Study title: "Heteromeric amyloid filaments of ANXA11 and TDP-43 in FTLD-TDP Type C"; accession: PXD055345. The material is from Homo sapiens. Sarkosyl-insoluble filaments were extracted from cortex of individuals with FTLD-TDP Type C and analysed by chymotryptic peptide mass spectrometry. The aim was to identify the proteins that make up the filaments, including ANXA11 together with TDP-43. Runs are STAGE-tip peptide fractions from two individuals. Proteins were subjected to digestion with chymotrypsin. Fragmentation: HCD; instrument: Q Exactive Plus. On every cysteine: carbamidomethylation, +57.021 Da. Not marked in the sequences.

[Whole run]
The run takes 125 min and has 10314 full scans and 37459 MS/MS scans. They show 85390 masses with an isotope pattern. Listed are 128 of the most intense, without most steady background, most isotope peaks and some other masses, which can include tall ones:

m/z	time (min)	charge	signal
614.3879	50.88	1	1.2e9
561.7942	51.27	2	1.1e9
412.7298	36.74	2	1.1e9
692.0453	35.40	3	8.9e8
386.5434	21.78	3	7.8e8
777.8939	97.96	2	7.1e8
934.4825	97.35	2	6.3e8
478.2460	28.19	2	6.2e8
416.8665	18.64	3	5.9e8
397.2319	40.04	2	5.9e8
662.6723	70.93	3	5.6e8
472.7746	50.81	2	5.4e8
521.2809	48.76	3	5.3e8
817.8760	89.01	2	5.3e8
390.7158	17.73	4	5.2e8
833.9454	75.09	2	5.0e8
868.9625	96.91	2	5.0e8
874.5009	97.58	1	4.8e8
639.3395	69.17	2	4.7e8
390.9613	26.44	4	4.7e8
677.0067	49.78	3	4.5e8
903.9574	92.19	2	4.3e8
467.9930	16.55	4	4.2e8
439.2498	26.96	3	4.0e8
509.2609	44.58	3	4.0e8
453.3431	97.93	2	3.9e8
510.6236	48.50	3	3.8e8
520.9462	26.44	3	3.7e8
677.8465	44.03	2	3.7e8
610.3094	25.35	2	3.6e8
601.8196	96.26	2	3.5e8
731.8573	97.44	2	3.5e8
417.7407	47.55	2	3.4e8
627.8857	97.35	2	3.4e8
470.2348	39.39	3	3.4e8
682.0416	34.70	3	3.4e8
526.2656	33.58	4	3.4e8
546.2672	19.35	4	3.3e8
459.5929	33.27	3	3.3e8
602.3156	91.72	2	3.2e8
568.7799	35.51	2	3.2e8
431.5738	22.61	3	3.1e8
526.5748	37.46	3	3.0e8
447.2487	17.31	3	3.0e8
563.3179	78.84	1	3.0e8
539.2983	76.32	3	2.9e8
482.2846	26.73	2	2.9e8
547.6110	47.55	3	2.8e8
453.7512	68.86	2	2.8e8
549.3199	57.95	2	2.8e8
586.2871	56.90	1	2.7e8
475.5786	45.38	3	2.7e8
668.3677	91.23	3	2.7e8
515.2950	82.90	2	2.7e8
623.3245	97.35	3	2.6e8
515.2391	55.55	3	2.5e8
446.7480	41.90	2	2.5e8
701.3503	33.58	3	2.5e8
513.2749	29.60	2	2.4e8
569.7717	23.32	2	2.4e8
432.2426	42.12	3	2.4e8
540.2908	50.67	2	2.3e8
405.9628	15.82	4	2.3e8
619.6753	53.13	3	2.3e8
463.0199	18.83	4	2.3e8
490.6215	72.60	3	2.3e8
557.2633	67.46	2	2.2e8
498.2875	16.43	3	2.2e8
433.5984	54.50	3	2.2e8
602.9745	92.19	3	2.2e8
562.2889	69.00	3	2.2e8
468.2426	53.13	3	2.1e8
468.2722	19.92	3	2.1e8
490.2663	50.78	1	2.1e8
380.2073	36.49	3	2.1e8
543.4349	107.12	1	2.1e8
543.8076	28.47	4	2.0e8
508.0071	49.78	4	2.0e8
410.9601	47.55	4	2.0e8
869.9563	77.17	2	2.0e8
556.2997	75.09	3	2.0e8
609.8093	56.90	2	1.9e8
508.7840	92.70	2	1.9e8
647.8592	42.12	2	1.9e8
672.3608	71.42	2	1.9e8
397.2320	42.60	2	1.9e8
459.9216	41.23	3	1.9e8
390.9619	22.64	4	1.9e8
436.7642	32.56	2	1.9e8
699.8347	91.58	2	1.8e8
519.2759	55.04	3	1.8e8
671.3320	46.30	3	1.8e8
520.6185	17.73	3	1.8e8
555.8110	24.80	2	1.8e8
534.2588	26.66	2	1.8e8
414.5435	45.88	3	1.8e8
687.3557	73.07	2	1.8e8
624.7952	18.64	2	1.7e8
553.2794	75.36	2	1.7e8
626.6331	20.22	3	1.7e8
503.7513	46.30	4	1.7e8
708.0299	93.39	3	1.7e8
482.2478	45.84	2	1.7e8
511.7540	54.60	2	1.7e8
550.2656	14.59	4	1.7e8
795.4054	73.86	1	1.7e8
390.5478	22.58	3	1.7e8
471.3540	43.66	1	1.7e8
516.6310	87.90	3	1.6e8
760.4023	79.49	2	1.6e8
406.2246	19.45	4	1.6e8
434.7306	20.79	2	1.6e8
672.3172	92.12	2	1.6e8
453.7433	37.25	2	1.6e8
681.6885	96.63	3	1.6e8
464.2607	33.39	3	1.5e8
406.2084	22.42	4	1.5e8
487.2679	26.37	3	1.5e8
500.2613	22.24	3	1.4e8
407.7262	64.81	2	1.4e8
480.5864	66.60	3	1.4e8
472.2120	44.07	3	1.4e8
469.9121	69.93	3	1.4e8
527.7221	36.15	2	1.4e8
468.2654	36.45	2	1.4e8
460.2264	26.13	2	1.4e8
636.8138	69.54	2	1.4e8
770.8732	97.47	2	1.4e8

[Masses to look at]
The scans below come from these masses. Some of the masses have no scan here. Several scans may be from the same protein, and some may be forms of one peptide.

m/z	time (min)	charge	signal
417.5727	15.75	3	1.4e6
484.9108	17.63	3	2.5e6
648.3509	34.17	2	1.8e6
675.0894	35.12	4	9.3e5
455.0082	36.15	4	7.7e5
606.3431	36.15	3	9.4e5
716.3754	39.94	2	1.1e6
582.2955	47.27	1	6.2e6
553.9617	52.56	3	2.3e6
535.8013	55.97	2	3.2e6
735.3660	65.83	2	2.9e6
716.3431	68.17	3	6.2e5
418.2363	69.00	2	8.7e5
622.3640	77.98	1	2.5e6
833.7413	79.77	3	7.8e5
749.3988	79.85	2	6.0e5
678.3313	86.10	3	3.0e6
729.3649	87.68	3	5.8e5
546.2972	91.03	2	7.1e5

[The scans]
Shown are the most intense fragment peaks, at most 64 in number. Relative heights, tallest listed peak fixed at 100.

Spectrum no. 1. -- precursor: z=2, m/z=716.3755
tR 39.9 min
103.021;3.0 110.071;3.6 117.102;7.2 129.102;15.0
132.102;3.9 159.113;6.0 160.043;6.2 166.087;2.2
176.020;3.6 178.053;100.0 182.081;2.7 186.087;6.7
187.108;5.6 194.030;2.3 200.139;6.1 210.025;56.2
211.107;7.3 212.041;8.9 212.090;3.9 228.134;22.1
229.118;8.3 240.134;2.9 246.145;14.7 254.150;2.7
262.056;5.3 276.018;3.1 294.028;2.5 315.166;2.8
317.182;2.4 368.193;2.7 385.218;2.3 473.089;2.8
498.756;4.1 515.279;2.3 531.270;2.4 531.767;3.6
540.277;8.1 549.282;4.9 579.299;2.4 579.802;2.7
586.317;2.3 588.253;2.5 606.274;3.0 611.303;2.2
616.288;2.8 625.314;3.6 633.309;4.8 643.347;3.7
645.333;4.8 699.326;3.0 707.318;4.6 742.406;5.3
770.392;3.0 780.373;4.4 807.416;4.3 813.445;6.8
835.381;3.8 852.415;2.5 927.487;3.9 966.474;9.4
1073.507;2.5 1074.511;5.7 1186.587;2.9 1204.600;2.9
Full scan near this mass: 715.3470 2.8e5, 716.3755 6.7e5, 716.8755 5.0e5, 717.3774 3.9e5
Ion assignments:
| m/z | ion |
|---|---|
| 132.102 | y1 |
| 246.145 | y2 |
| 317.182 | y3 |
| 228.134 | b2 |
| 315.166 | b3 |
| 742.406 | b7 |
| 813.445 | b8 |
| 927.487 | b9 |
| 229.118 | y2-NH3 |
| 211.107 | b2-NH3 |
| 368.193 | b4-H2O |
| 498.756 | b10-H2O²⁺ |
| 549.282 | b11-H2O²⁺ |
| 200.139 | a2 |
What it could be:
1. VQSAKEVANSTANL, probability 99%
Source protein: Talin-1 (TLN1, Q9Y490) (or a close relative)

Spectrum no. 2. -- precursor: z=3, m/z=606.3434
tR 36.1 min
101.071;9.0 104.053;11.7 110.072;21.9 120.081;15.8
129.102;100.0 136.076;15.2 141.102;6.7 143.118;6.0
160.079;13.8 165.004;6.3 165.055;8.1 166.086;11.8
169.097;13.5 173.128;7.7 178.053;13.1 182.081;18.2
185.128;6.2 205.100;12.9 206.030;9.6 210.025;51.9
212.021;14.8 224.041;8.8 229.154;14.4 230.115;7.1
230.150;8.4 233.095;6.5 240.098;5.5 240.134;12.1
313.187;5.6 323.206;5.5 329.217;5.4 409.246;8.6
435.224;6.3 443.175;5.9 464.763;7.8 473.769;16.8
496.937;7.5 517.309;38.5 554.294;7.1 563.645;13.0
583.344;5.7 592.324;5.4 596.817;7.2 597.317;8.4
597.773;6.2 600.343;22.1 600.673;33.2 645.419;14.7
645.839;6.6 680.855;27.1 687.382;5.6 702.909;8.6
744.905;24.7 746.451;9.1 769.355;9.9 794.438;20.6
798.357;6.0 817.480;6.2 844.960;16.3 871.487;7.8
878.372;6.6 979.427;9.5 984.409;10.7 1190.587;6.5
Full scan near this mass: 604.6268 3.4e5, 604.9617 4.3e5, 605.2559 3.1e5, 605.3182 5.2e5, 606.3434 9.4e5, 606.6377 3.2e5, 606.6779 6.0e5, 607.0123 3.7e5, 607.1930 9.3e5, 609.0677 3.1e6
Ion assignments:
| m/z | ion |
|---|---|
| 517.309 | y5 |
| 323.206 | y6²⁺ |
| 746.451 | y7 |
| 817.480 | y8 |
| 409.246 | y8²⁺ |
| 473.769 | y9²⁺ |
| 680.855 | y13²⁺ |
| 744.905 | y14²⁺ |
| 496.937 | y14³⁺ |
| 794.438 | y15²⁺ |
| 844.960 | y16²⁺ |
| 563.645 | y16³⁺ |
| 230.150 | b2 |
| 329.217 | b3 |
| 871.487 | b8 |
| 185.128 | y2-H2O |
| 464.763 | y9-H2O²⁺ |
| 600.343 | p-H2O³⁺ |
| 600.673 | p-H2O³⁺ M+1 |
What it could be:
1. KTVKAVEDEATKGTRAL, probability 99%
Source protein: Talin-1 (TLN1, Q9Y490)

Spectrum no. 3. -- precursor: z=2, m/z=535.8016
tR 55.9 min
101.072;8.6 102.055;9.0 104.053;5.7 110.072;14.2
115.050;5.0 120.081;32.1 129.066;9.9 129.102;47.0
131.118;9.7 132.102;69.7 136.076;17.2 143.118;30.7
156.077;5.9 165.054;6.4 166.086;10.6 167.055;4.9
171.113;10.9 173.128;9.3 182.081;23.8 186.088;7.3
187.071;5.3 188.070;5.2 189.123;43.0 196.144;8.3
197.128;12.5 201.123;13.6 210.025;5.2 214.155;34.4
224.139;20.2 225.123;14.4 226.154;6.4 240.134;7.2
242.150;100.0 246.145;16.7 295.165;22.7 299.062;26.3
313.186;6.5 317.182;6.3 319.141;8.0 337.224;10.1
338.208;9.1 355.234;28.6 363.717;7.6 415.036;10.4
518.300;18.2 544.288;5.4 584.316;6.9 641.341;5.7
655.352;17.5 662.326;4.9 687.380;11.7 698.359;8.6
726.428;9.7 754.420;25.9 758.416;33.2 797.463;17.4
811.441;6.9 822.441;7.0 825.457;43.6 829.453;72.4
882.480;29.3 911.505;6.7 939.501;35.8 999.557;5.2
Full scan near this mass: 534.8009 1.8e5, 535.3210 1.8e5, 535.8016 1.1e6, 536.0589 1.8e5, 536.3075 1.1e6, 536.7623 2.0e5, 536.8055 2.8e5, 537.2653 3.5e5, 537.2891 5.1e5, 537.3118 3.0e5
Ion assignments:
| m/z | ion |
|---|---|
| 132.102 | y1 |
| 189.123 | y2 |
| 246.145 | y3 |
| 317.182 | y4 |
| 687.380 | y7 |
| 758.416 | y8 |
| 829.453 | y9 |
| 999.557 | y11 |
| 129.066 | b2 |
| 242.150 | b3 |
| 313.186 | b4 |
| 655.352 | b7 |
| 754.420 | b8 |
| 825.457 | b9 |
| 882.480 | b10 |
| 939.501 | b11 |
| 171.113 | y2-H2O |
| 811.441 | y9-H2O |
| 224.139 | b3-H2O |
| 101.072 | a2 |
| 214.155 | a3 |
| 726.428 | a8 |
| 797.463 | a9 |
| 911.505 | a11 |
| 115.050 | internal GG |
| 186.088 | internal AGG |
What it could be:
1. AGIAARDVAGGL, probability 99%
Source protein: Talin-1 (TLN1, Q9Y490)

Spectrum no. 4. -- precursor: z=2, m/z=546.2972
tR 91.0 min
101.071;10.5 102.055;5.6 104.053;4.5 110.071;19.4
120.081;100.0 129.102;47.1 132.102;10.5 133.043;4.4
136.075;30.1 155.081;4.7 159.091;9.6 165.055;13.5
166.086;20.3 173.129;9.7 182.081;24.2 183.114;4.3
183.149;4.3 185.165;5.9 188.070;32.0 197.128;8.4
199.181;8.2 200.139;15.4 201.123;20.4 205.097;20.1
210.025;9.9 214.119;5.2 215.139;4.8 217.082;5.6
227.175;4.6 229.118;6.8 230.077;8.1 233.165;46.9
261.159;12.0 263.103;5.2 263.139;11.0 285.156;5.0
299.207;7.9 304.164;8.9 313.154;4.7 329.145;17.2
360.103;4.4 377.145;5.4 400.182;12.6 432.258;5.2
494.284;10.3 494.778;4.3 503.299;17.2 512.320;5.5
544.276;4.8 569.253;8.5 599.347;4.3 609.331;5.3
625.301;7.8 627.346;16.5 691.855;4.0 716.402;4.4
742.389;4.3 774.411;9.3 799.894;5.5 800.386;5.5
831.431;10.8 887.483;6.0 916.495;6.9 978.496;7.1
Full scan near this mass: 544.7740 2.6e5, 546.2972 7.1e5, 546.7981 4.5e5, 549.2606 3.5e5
Ion assignments:
| m/z | ion |
|---|---|
| 205.097 | y1 |
| 304.164 | y2 |
| 432.258 | y3 |
| 503.299 | y4 |
| 716.402 | y6 |
| 831.431 | y7 |
| 978.496 | y8 |
| 261.159 | b2 |
| 887.483 | b8 |
| 233.165 | a2 |
| 285.156 | internal NVA |
| 299.207 | internal VAK |
| 329.145 | internal DNV |
| 377.145 | internal FDN |
| 400.182 | internal DNVA |
| 120.081 | imm F |
| 159.091 | imm W |
What it could be:
1. IFDNVAKVW, probability 99%
Source protein: Reticulocalbin-1 (RCN1, Q15293)

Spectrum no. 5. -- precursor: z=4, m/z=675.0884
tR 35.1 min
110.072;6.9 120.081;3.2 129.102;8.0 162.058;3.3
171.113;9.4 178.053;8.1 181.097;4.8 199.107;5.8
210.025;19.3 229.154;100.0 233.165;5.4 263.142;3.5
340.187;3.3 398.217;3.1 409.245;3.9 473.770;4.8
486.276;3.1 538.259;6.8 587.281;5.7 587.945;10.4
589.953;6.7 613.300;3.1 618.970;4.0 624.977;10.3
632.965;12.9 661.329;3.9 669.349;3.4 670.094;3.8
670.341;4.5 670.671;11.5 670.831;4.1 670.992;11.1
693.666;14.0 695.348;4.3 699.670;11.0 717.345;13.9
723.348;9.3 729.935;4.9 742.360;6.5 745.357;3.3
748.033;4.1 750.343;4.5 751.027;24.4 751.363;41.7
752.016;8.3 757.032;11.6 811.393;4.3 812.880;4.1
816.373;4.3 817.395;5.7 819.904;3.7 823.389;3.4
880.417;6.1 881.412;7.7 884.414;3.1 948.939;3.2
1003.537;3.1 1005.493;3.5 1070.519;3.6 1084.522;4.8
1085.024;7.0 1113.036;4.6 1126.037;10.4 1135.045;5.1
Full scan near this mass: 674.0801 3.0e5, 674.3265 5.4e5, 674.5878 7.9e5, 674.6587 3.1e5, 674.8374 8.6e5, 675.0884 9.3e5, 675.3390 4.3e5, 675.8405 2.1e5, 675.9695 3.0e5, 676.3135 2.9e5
Ion assignments:
| m/z | ion |
|---|---|
| 229.154 | y2 |
| 751.363 | b13²⁺ |
| 819.904 | b14²⁺ |
| 884.414 | b15²⁺ |
| 589.953 | b15³⁺ |
| 948.939 | b16²⁺ |
| 632.965 | b16³⁺ |
| 1005.493 | b17²⁺ |
| 699.670 | b18³⁺ |
| 1084.522 | b19²⁺ |
| 723.348 | b19³⁺ |
| 1135.045 | b20²⁺ |
| 757.032 | b20³⁺ |
| 409.245 | y4-H2O |
| 750.343 | b7-NH3 |
| 742.360 | b13-H2O²⁺ |
| 811.393 | b14-NH3²⁺ |
| 1126.037 | b20-H2O²⁺ |
| 670.094 | p-H2O⁴⁺ |
| 670.341 | p-NH3⁴⁺ |
| 171.113 | internal TP-CO |
| 181.097 | internal TP-H2O |
| 199.107 | internal TP |
| 110.072 | imm H |
| 1085.024 | b19²⁺ M+1 |
What it could be:
1. GAPQQREGRQQQHHEELSATPTPL at M+2, probability 90%
Source protein: Peroxisomal membrane protein PEX16 (PEX16, Q9Y5Y5)

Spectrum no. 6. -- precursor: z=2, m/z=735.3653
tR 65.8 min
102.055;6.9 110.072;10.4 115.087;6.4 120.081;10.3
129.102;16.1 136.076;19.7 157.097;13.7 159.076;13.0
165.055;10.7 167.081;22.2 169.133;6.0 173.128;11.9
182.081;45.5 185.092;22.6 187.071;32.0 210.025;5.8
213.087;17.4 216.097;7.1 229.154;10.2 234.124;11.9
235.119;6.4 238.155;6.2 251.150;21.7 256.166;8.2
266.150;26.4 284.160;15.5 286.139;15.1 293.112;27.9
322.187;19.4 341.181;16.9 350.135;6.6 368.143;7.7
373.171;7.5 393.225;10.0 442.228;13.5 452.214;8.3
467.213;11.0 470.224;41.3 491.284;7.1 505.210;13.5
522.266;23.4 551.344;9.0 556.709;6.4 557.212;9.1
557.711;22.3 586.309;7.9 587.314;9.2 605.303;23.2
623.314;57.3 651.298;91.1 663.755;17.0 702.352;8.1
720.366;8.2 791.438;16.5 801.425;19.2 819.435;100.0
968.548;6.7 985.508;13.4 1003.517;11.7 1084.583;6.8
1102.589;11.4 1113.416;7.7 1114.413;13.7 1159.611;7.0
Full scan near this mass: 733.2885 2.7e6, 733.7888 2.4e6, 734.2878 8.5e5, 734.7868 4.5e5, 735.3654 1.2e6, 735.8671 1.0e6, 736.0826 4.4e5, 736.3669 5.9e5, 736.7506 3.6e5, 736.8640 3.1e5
Ion assignments:
| m/z | ion |
|---|---|
| 182.081 | y1 |
| 368.143 | y3 |
| 467.213 | y4 |
| 651.298 | y6 |
| 251.150 | b2 |
| 322.187 | b3 |
| 393.225 | b4 |
| 522.266 | b5 |
| 623.314 | b6 |
| 720.366 | b7 |
| 819.435 | b8 |
| 1003.517 | b10 |
| 1102.589 | b11 |
| 1159.611 | b12 |
| 293.112 | y2-H2O |
| 350.135 | y3-H2O |
| 605.303 | b6-H2O |
| 702.352 | b7-H2O |
| 801.425 | b8-H2O |
| 985.508 | b10-H2O |
| 1084.583 | b11-H2O |
| 791.438 | a8 |
| 129.102 | internal VG-CO |
| 157.097 | internal VG |
| 159.076 | internal GE-CO |
| 167.081 | internal PS-H2O |
| 185.092 | internal PS |
| 187.071 | internal GE |
| 266.150 | internal VPS-H2O |
| 284.160 | internal VPS |
| 286.139 | internal VGE |
| 341.181 | internal PSVG |
| 373.171 | internal AAET |
| 470.224 | internal PSVGE |
| 102.055 | imm E |
| 110.072 | imm H |
| 136.076 | imm Y |
What it could be:
1. LHAAETPVPSVGEY, probability 99%
Source protein: Peroxisomal N(1)-acetyl-spermine/spermidine oxidase (PAOX, Q6QHF9)

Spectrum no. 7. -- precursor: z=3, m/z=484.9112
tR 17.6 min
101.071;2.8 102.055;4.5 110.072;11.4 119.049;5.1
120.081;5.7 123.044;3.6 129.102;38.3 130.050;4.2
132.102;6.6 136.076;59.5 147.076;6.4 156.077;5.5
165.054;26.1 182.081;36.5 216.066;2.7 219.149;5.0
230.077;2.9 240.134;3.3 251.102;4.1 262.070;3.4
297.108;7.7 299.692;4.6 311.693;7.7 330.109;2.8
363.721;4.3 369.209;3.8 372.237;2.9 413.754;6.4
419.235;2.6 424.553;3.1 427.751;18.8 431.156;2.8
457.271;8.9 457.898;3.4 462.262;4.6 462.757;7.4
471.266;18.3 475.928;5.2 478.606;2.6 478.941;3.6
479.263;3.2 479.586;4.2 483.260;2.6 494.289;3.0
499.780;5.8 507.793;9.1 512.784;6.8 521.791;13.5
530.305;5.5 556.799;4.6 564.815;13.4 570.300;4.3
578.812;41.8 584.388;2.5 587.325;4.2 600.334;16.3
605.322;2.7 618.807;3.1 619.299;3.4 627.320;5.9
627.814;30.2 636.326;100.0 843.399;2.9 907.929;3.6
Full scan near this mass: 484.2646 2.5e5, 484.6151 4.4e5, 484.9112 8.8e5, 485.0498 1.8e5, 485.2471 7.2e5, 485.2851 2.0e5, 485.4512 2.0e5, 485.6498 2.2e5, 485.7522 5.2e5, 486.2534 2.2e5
Ion assignments:
| m/z | ion |
|---|---|
| 182.081 | y1 |
| 297.108 | y2 |
| 299.692 | b5²⁺ |
| 363.721 | b6²⁺ |
| 427.751 | b7²⁺ |
| 471.266 | b8²⁺ |
| 521.791 | b9²⁺ |
| 578.812 | b10²⁺ |
| 636.326 | b11²⁺ |
| 120.081 | b2-NH3²⁺ |
| 419.235 | b7-NH3²⁺ |
| 462.262 | b8-H2O²⁺ |
| 462.757 | b8-NH3²⁺ |
| 512.784 | b9-H2O²⁺ |
| 570.300 | b10-NH3²⁺ |
| 627.320 | b11-H2O²⁺ |
| 627.814 | b11-NH3²⁺ |
| 230.077 | internal ND |
| 101.071 | imm Q |
| 136.076 | imm Y |
What it could be:
1. RVSVRQQSTNDY, probability 99%
Source protein: CKLF-like MARVEL transmembrane domain-containing protein 4 (CMTM4, Q8IZR5)

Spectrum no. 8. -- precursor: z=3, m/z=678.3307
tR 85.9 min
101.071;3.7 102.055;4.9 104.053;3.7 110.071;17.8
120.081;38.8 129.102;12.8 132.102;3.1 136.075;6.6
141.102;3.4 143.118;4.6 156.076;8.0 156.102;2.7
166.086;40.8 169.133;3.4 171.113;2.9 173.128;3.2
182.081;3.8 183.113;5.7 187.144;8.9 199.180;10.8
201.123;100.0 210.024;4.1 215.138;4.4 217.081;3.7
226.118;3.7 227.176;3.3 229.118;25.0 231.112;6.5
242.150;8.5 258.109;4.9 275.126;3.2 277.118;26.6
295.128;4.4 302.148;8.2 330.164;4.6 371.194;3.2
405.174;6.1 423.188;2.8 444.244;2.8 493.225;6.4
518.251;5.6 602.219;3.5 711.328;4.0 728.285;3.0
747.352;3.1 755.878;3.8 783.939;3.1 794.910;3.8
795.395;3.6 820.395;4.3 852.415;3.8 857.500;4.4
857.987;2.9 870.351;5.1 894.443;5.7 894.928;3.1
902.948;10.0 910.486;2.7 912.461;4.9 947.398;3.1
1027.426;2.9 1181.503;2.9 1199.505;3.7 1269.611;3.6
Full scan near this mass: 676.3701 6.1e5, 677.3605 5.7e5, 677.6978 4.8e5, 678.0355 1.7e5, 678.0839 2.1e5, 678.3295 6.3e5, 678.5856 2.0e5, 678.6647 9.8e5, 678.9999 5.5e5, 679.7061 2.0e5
Ion assignments:
| m/z | ion |
|---|---|
| 166.086 | y1 |
| 295.128 | y2 |
| 423.188 | y3 |
| 794.910 | y15²⁺ |
| 852.415 | y16²⁺ |
| 902.948 | y17²⁺ |
| 229.118 | b2 |
| 330.164 | b3 |
| 1027.426 | b10 |
| 1199.505 | b12 |
| 277.118 | y2-H2O |
| 405.174 | y3-H2O |
| 518.251 | y4-H2O |
| 894.443 | y17-NH3²⁺ |
| 1181.503 | b12-H2O |
| 201.123 | a2 |
| 143.118 | internal AV-CO |
| 171.113 | internal AV |
| 187.144 | internal LT-CO |
| 215.138 | internal LT |
| 217.081 | internal TD |
| 242.150 | internal LQ |
| 258.109 | internal QE |
| 371.194 | internal LQE |
| 101.071 | imm Q |
| 102.055 | imm E |
| 110.071 | imm H |
| 120.081 | imm F |
What it could be:
1. DLTDTGSHEAATKAVLQEF, probability 90%
Source protein: Dehydrogenase/reductase SDR family member 7 (DHRS7, Q9Y394)

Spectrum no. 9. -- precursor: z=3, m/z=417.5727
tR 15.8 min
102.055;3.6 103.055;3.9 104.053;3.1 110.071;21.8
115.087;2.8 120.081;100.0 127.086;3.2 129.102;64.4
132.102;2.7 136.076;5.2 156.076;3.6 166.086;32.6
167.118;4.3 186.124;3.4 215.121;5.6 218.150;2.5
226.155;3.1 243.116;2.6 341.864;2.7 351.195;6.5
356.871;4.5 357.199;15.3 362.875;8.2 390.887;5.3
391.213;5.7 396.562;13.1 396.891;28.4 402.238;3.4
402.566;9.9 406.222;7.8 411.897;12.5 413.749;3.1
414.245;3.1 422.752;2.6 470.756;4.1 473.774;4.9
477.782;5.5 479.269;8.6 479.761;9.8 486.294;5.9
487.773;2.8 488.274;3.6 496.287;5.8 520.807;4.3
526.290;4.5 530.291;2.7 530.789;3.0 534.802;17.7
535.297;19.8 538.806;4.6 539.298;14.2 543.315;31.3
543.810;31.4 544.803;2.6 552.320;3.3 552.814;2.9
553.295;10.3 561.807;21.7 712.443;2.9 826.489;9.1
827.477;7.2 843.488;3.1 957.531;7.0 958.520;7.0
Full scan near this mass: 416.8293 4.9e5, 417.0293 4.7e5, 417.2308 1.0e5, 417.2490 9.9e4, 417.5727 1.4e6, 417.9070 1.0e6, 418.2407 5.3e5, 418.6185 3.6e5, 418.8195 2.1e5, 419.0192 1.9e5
Ion assignments:
| m/z | ion |
|---|---|
| 166.086 | y1 |
| 496.287 | y8²⁺ |
| 561.807 | y9²⁺ |
| 486.294 | b8²⁺ |
| 543.315 | b9²⁺ |
| 487.773 | y8-NH3²⁺ |
| 553.295 | y9-NH3²⁺ |
| 243.116 | b2-NH3 |
| 477.782 | b8-NH3²⁺ |
| 534.802 | b9-NH3²⁺ |
| 411.897 | p-NH3³⁺ |
| 102.055 | imm E |
| 104.053 | imm M |
| 120.081 | imm F |
What it could be:
1. KMGKKRIENF, probability 90%
Source protein: Dehydrogenase/reductase SDR family member 7 (DHRS7, Q9Y394)

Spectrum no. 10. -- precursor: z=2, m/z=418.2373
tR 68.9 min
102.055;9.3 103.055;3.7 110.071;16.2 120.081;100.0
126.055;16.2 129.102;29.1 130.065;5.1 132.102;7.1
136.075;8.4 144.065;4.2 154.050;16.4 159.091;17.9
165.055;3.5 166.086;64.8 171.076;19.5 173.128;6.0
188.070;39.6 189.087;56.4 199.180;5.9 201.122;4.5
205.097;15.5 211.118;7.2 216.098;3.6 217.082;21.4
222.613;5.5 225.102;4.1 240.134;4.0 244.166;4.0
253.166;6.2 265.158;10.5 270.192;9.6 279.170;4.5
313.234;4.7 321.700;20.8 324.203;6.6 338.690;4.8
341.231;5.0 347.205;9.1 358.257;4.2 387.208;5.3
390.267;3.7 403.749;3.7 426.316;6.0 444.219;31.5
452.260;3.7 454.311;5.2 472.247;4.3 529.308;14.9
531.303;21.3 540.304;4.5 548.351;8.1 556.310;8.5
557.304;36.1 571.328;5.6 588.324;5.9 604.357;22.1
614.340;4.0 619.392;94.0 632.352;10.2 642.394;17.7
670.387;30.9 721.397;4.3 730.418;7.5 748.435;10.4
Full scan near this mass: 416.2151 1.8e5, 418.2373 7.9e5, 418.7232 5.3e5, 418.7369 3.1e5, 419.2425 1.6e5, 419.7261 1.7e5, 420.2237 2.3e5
Ion assignments:
| m/z | ion |
|---|---|
| 166.086 | y1 |
| 279.170 | y2 |
| 548.351 | y4 |
| 619.392 | y5 |
| 748.435 | y6 |
| 217.082 | b2 |
| 444.219 | b4 |
| 222.613 | b4²⁺ |
| 557.304 | b5 |
| 670.387 | b6 |
| 730.418 | y6-H2O |
| 189.087 | a2 |
| 529.308 | a5 |
| 642.394 | a6 |
| 270.192 | internal RI |
| 341.231 | internal ARI |
| 454.311 | internal ARIL |
| 102.055 | imm E |
| 120.081 | imm F |
What it could be:
1. SEARILF, probability 95%
Source protein: Peroxisomal membrane protein PEX16 (PEX16, Q9Y5Y5)

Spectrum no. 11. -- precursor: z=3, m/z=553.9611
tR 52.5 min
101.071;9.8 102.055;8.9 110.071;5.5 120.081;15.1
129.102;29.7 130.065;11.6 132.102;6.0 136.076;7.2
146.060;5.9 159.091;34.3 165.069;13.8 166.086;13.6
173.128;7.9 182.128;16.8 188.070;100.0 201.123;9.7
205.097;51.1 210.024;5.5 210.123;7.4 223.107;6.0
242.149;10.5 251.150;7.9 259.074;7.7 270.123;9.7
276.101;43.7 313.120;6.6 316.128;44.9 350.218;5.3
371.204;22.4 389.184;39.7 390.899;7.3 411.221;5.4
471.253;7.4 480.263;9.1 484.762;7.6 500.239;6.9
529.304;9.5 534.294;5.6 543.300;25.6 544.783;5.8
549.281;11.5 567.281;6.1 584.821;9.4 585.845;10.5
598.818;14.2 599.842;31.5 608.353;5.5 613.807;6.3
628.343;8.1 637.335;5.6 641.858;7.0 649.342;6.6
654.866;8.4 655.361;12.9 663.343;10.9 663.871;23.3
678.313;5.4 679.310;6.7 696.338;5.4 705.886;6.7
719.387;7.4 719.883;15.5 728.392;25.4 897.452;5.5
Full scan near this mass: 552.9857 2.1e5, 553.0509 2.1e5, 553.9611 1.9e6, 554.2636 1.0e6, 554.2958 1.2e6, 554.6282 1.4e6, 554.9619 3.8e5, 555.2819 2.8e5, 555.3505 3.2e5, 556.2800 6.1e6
Ion assignments:
| m/z | ion |
|---|---|
| 205.097 | y1 |
| 371.204 | b3 |
| 628.343 | b5 |
| 543.300 | b9²⁺ |
| 599.842 | b10²⁺ |
| 663.871 | b11²⁺ |
| 728.392 | b12²⁺ |
| 316.128 | y2-H2O |
| 120.081 | b2-NH3²⁺ |
| 484.762 | b8-H2O²⁺ |
| 534.294 | b9-H2O²⁺ |
| 654.866 | b11-H2O²⁺ |
| 655.361 | b11-NH3²⁺ |
| 719.387 | b12-H2O²⁺ |
| 719.883 | b12-NH3²⁺ |
| 101.071 | imm Q |
| 102.055 | imm E |
| 159.091 | imm W |
What it could be:
1. RVDEKTKEVIQEW, probability 75%
2. RVDEKTKEVLQEW, probability 20%
I/L variants: identical fragment masses.
Source protein: Talin-1 (TLN1, Q9Y490) (or a close relative)

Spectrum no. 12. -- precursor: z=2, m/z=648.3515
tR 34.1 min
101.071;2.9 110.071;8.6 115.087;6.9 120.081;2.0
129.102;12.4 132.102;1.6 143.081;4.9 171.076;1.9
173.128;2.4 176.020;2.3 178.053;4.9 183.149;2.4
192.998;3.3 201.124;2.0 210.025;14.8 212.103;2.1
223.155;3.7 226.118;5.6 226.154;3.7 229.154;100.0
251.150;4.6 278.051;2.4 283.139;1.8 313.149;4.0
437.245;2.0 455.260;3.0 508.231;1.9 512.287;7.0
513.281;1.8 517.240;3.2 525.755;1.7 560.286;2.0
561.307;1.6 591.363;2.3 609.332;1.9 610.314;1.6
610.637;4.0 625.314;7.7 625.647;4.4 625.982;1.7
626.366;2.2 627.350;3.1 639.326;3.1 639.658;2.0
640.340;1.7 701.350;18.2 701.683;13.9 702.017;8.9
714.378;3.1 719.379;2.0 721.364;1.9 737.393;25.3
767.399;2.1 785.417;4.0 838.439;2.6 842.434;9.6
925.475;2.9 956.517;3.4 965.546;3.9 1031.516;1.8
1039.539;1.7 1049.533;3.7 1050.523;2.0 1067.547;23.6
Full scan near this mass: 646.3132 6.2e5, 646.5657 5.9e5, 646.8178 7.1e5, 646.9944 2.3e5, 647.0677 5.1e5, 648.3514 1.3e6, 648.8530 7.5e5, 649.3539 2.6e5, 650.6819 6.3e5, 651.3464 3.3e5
Ion assignments:
| m/z | ion |
|---|---|
| 132.102 | y1 |
| 229.154 | y2 |
| 965.546 | y10 |
| 143.081 | b2 |
| 627.350 | b7 |
| 714.378 | b8 |
| 785.417 | b9 |
| 842.434 | b10 |
| 1067.547 | b12 |
| 212.103 | b3-H2O |
| 313.149 | b4-H2O |
| 609.332 | b7-H2O |
| 610.314 | b7-NH3 |
| 767.399 | b9-H2O |
| 1049.533 | b12-H2O |
| 1050.523 | b12-NH3 |
| 115.087 | a2 |
| 226.118 | internal PQ |
| 226.154 | internal PK |
| 283.139 | internal GPQ |
| 455.260 | internal PKASA |
| 101.071 | imm Q |
What it could be:
1. AASTPKASAGPQPL, probability 99%
Source protein: Talin-1 (TLN1, Q9Y490)

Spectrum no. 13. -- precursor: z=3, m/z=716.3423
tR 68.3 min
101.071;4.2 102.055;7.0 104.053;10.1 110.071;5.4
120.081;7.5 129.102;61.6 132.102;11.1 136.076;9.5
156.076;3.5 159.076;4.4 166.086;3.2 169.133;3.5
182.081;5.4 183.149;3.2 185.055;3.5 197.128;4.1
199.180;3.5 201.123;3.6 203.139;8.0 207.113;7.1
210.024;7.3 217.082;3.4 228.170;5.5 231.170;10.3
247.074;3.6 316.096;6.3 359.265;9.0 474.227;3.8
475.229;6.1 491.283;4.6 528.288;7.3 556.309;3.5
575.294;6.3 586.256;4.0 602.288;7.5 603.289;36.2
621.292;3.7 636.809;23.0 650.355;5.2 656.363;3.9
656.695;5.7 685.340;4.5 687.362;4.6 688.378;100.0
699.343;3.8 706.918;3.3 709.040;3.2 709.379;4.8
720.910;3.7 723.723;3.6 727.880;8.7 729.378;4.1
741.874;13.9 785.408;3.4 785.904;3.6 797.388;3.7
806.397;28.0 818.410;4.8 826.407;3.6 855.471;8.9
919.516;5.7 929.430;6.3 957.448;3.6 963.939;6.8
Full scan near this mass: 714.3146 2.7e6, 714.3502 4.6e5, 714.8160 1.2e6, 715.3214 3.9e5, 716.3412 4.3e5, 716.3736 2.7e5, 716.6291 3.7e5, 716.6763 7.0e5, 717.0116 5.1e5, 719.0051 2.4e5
Ion assignments:
| m/z | ion |
|---|---|
| 132.102 | y1 |
| 203.139 | y2 |
| 528.288 | b5 |
| 855.471 | b8 |
| 636.809 | b12²⁺ |
| 685.340 | b13²⁺ |
| 741.874 | b14²⁺ |
| 806.397 | b15²⁺ |
| 929.430 | b17²⁺ |
| 797.388 | b15-H2O²⁺ |
| 963.939 | b18-H2O²⁺ |
| 586.256 | internal PLEMD |
| 101.071 | imm Q |
| 102.055 | imm E |
| 104.053 | imm M |
What it could be:
1. RTAAQKAQEACGPLEMDSAL, probability 90%
Source protein: Talin-1 (TLN1, Q9Y490)

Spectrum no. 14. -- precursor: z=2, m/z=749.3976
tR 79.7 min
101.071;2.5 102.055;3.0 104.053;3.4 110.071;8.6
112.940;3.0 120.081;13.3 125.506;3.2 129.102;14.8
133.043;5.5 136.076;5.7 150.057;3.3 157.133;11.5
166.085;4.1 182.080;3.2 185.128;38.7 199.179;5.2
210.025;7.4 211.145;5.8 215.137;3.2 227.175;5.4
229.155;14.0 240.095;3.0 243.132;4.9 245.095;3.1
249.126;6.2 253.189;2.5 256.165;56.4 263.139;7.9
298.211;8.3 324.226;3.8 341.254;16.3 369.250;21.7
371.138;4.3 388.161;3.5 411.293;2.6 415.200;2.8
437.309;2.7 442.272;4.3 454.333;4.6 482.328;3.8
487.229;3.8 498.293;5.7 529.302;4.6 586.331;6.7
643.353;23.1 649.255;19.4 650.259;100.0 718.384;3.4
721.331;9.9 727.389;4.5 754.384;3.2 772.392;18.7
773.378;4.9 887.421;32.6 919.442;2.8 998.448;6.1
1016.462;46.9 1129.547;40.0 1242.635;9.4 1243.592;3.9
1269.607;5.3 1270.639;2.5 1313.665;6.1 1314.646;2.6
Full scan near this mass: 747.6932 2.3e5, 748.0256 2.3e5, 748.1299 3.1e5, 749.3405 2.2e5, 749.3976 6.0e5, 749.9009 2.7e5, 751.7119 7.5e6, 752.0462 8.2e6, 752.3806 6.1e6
Ion assignments:
| m/z | ion |
|---|---|
| 229.155 | y2 |
| 442.272 | y4 |
| 529.302 | y5 |
| 586.331 | y6 |
| 643.353 | y7 |
| 772.392 | y8 |
| 887.421 | y9 |
| 1016.462 | y10 |
| 1129.547 | y11 |
| 1242.635 | y12 |
| 1313.665 | y13 |
| 185.128 | b2 |
| 256.165 | b3 |
| 369.250 | b4 |
| 482.328 | b5 |
| 211.145 | y2-H2O |
| 754.384 | y8-H2O |
| 998.448 | y10-H2O |
| 157.133 | a2 |
| 341.254 | a4 |
| 199.179 | internal LL-CO |
| 215.137 | internal LE-CO |
| 227.175 | internal LL |
| 243.132 | internal LE |
| 298.211 | internal ALL |
| 102.055 | imm E |
What it could be:
1. LAALLEDEGGSGRPL, probability 99%
Source protein: Talin-1 (TLN1, Q9Y490)

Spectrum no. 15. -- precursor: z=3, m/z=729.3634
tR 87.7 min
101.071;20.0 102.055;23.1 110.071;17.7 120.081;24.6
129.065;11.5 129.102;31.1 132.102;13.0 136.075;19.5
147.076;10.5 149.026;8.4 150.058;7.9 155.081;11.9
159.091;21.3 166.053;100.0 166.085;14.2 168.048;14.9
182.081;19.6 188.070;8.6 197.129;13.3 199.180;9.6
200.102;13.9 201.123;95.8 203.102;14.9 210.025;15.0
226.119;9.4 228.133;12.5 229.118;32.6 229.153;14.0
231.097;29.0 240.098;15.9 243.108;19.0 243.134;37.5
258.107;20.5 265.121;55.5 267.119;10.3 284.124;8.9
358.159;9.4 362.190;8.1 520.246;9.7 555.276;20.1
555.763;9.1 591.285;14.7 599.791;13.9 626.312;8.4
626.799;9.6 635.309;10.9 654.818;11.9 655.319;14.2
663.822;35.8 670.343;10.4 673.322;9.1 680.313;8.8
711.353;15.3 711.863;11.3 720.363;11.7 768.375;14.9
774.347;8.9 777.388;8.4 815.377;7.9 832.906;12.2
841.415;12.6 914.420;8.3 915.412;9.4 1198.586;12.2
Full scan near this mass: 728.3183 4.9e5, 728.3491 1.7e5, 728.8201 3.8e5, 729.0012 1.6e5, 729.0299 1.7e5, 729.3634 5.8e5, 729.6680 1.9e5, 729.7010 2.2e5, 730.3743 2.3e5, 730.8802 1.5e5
Ion assignments:
| m/z | ion |
|---|---|
| 132.102 | y1 |
| 362.190 | y3 |
| 258.107 | b2 |
| 1198.586 | b11 |
| 599.791 | b11²⁺ |
| 635.309 | b12²⁺ |
| 663.822 | b13²⁺ |
| 720.363 | b14²⁺ |
| 777.388 | b15²⁺ |
| 841.415 | b16²⁺ |
| 243.134 | y2-H2O |
| 240.098 | b2-H2O |
| 520.246 | b9-NH3²⁺ |
| 555.276 | b10-H2O²⁺ |
| 555.763 | b10-NH3²⁺ |
| 591.285 | b11-NH3²⁺ |
| 626.312 | b12-H2O²⁺ |
| 626.799 | b12-NH3²⁺ |
| 654.818 | b13-H2O²⁺ |
| 711.353 | b14-H2O²⁺ |
| 768.375 | b15-H2O²⁺ |
| 832.906 | b16-NH3²⁺ |
| 101.071 | a1 |
| 200.102 | internal AAG |
| 102.055 | imm E |
| 655.319 | b13-H2O²⁺ M+1 |
What it could be:
1. QEAQSRLNEAAAGLNQAATEL at M+1, probability 90%
Source protein: Talin-1 (TLN1, Q9Y490)

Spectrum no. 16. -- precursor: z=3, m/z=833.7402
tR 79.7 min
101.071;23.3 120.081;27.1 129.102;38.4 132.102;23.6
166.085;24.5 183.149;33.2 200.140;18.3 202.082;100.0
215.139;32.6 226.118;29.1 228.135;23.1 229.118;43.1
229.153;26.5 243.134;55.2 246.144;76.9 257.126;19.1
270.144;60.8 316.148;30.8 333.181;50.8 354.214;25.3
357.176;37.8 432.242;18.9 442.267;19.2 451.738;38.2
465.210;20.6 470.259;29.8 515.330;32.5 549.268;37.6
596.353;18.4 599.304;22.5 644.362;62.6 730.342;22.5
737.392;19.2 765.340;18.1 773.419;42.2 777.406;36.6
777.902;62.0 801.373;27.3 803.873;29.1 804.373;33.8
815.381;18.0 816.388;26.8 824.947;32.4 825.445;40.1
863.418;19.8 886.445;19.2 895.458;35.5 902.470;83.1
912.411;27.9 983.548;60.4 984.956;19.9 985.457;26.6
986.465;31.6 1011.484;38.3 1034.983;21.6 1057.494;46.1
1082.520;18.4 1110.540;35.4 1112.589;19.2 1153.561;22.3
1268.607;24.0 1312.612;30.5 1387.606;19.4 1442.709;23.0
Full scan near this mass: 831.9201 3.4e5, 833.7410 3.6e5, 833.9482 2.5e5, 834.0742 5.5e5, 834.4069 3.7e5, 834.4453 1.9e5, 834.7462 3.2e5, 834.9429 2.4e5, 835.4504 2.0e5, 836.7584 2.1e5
Ion assignments:
| m/z | ion |
|---|---|
| 132.102 | y1 |
| 246.144 | y2 |
| 333.181 | y3 |
| 432.242 | y4 |
| 1442.709 | y13 |
| 243.134 | b2 |
| 470.259 | b5 |
| 599.304 | b6 |
| 730.342 | b7 |
| 801.373 | b8 |
| 986.465 | b10 |
| 1057.494 | b11 |
| 984.956 | b19²⁺ |
| 228.135 | y2-H2O |
| 229.118 | y2-NH3 |
| 316.148 | y3-NH3 |
| 912.411 | b18-NH3²⁺ |
| 215.139 | a2 |
| 442.267 | a5 |
| 257.126 | internal AGQ |
| 357.176 | internal EAGV |
| 101.071 | imm Q |
| 985.457 | b19²⁺ M+1 |
What it could be:
1. LEAGVEMAGQAPSQEDRAQVVSNL, probability 99%
Source protein: Talin-1 (TLN1, Q9Y490)

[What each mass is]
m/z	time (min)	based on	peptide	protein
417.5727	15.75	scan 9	KMGKKRIENF	DHRS7
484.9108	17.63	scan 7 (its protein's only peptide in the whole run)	RVSVRQQSTNDY	CMTM4 (rests on one peptide)
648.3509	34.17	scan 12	AASTPKASAGPQPL	TLN1
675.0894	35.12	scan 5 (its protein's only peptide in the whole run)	GAPQQREGRQQQHHEELSATPTPL at M+2	PEX16 (rests on one peptide)
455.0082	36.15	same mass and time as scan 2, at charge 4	KTVKAVEDEATKGTRAL	TLN1
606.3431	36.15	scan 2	KTVKAVEDEATKGTRAL	TLN1
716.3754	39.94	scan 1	VQSAKEVANSTANL	TLN1 (or a close relative)
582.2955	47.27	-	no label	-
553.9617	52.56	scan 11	RVDEKTKEVIQEW (I or L uncertain)	TLN1 (or a close relative)
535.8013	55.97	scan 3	AGIAARDVAGGL	TLN1
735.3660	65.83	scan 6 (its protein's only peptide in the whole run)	LHAAETPVPSVGEY	PAOX (rests on one peptide)
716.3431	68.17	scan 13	RTAAQKAQEACGPLEMDSAL	TLN1
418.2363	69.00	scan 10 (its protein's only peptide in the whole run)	SEARILF	PEX16 (rests on one peptide)
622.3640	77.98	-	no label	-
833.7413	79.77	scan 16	LEAGVEMAGQAPSQEDRAQVVSNL	TLN1
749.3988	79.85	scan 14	LAALLEDEGGSGRPL	TLN1
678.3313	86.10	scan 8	DLTDTGSHEAATKAVLQEF	DHRS7
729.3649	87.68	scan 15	QEAQSRLNEAAAGLNQAATEL at M+1	TLN1
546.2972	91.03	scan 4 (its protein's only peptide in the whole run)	IFDNVAKVW	RCN1 (rests on one peptide)

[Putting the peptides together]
- Scans 1, 2, 3, 11, 12, 13, 14, 15 and 16: 9 peptides of Talin-1 (TLN1, Q9Y490). These scans cover residues 339-351, 594-608, 938-951, 1035-1054, 1117-1128, 1236-1256, 1282-1305, 1526-1539 and 2130-2146 of its 2541 residues. 2 of the peptides could also come from a close relative.
- Scans 5 and 10: 2 peptides of Peroxisomal membrane protein PEX16 (PEX16, Q9Y5Y5). These scans cover residues 190-213 and 295-301 of its 336 residues.
- Scans 8 and 9: 2 peptides of Dehydrogenase/reductase SDR family member 7 (DHRS7, Q9Y394). These scans cover residues 111-129 and 311-320 of its 339 residues.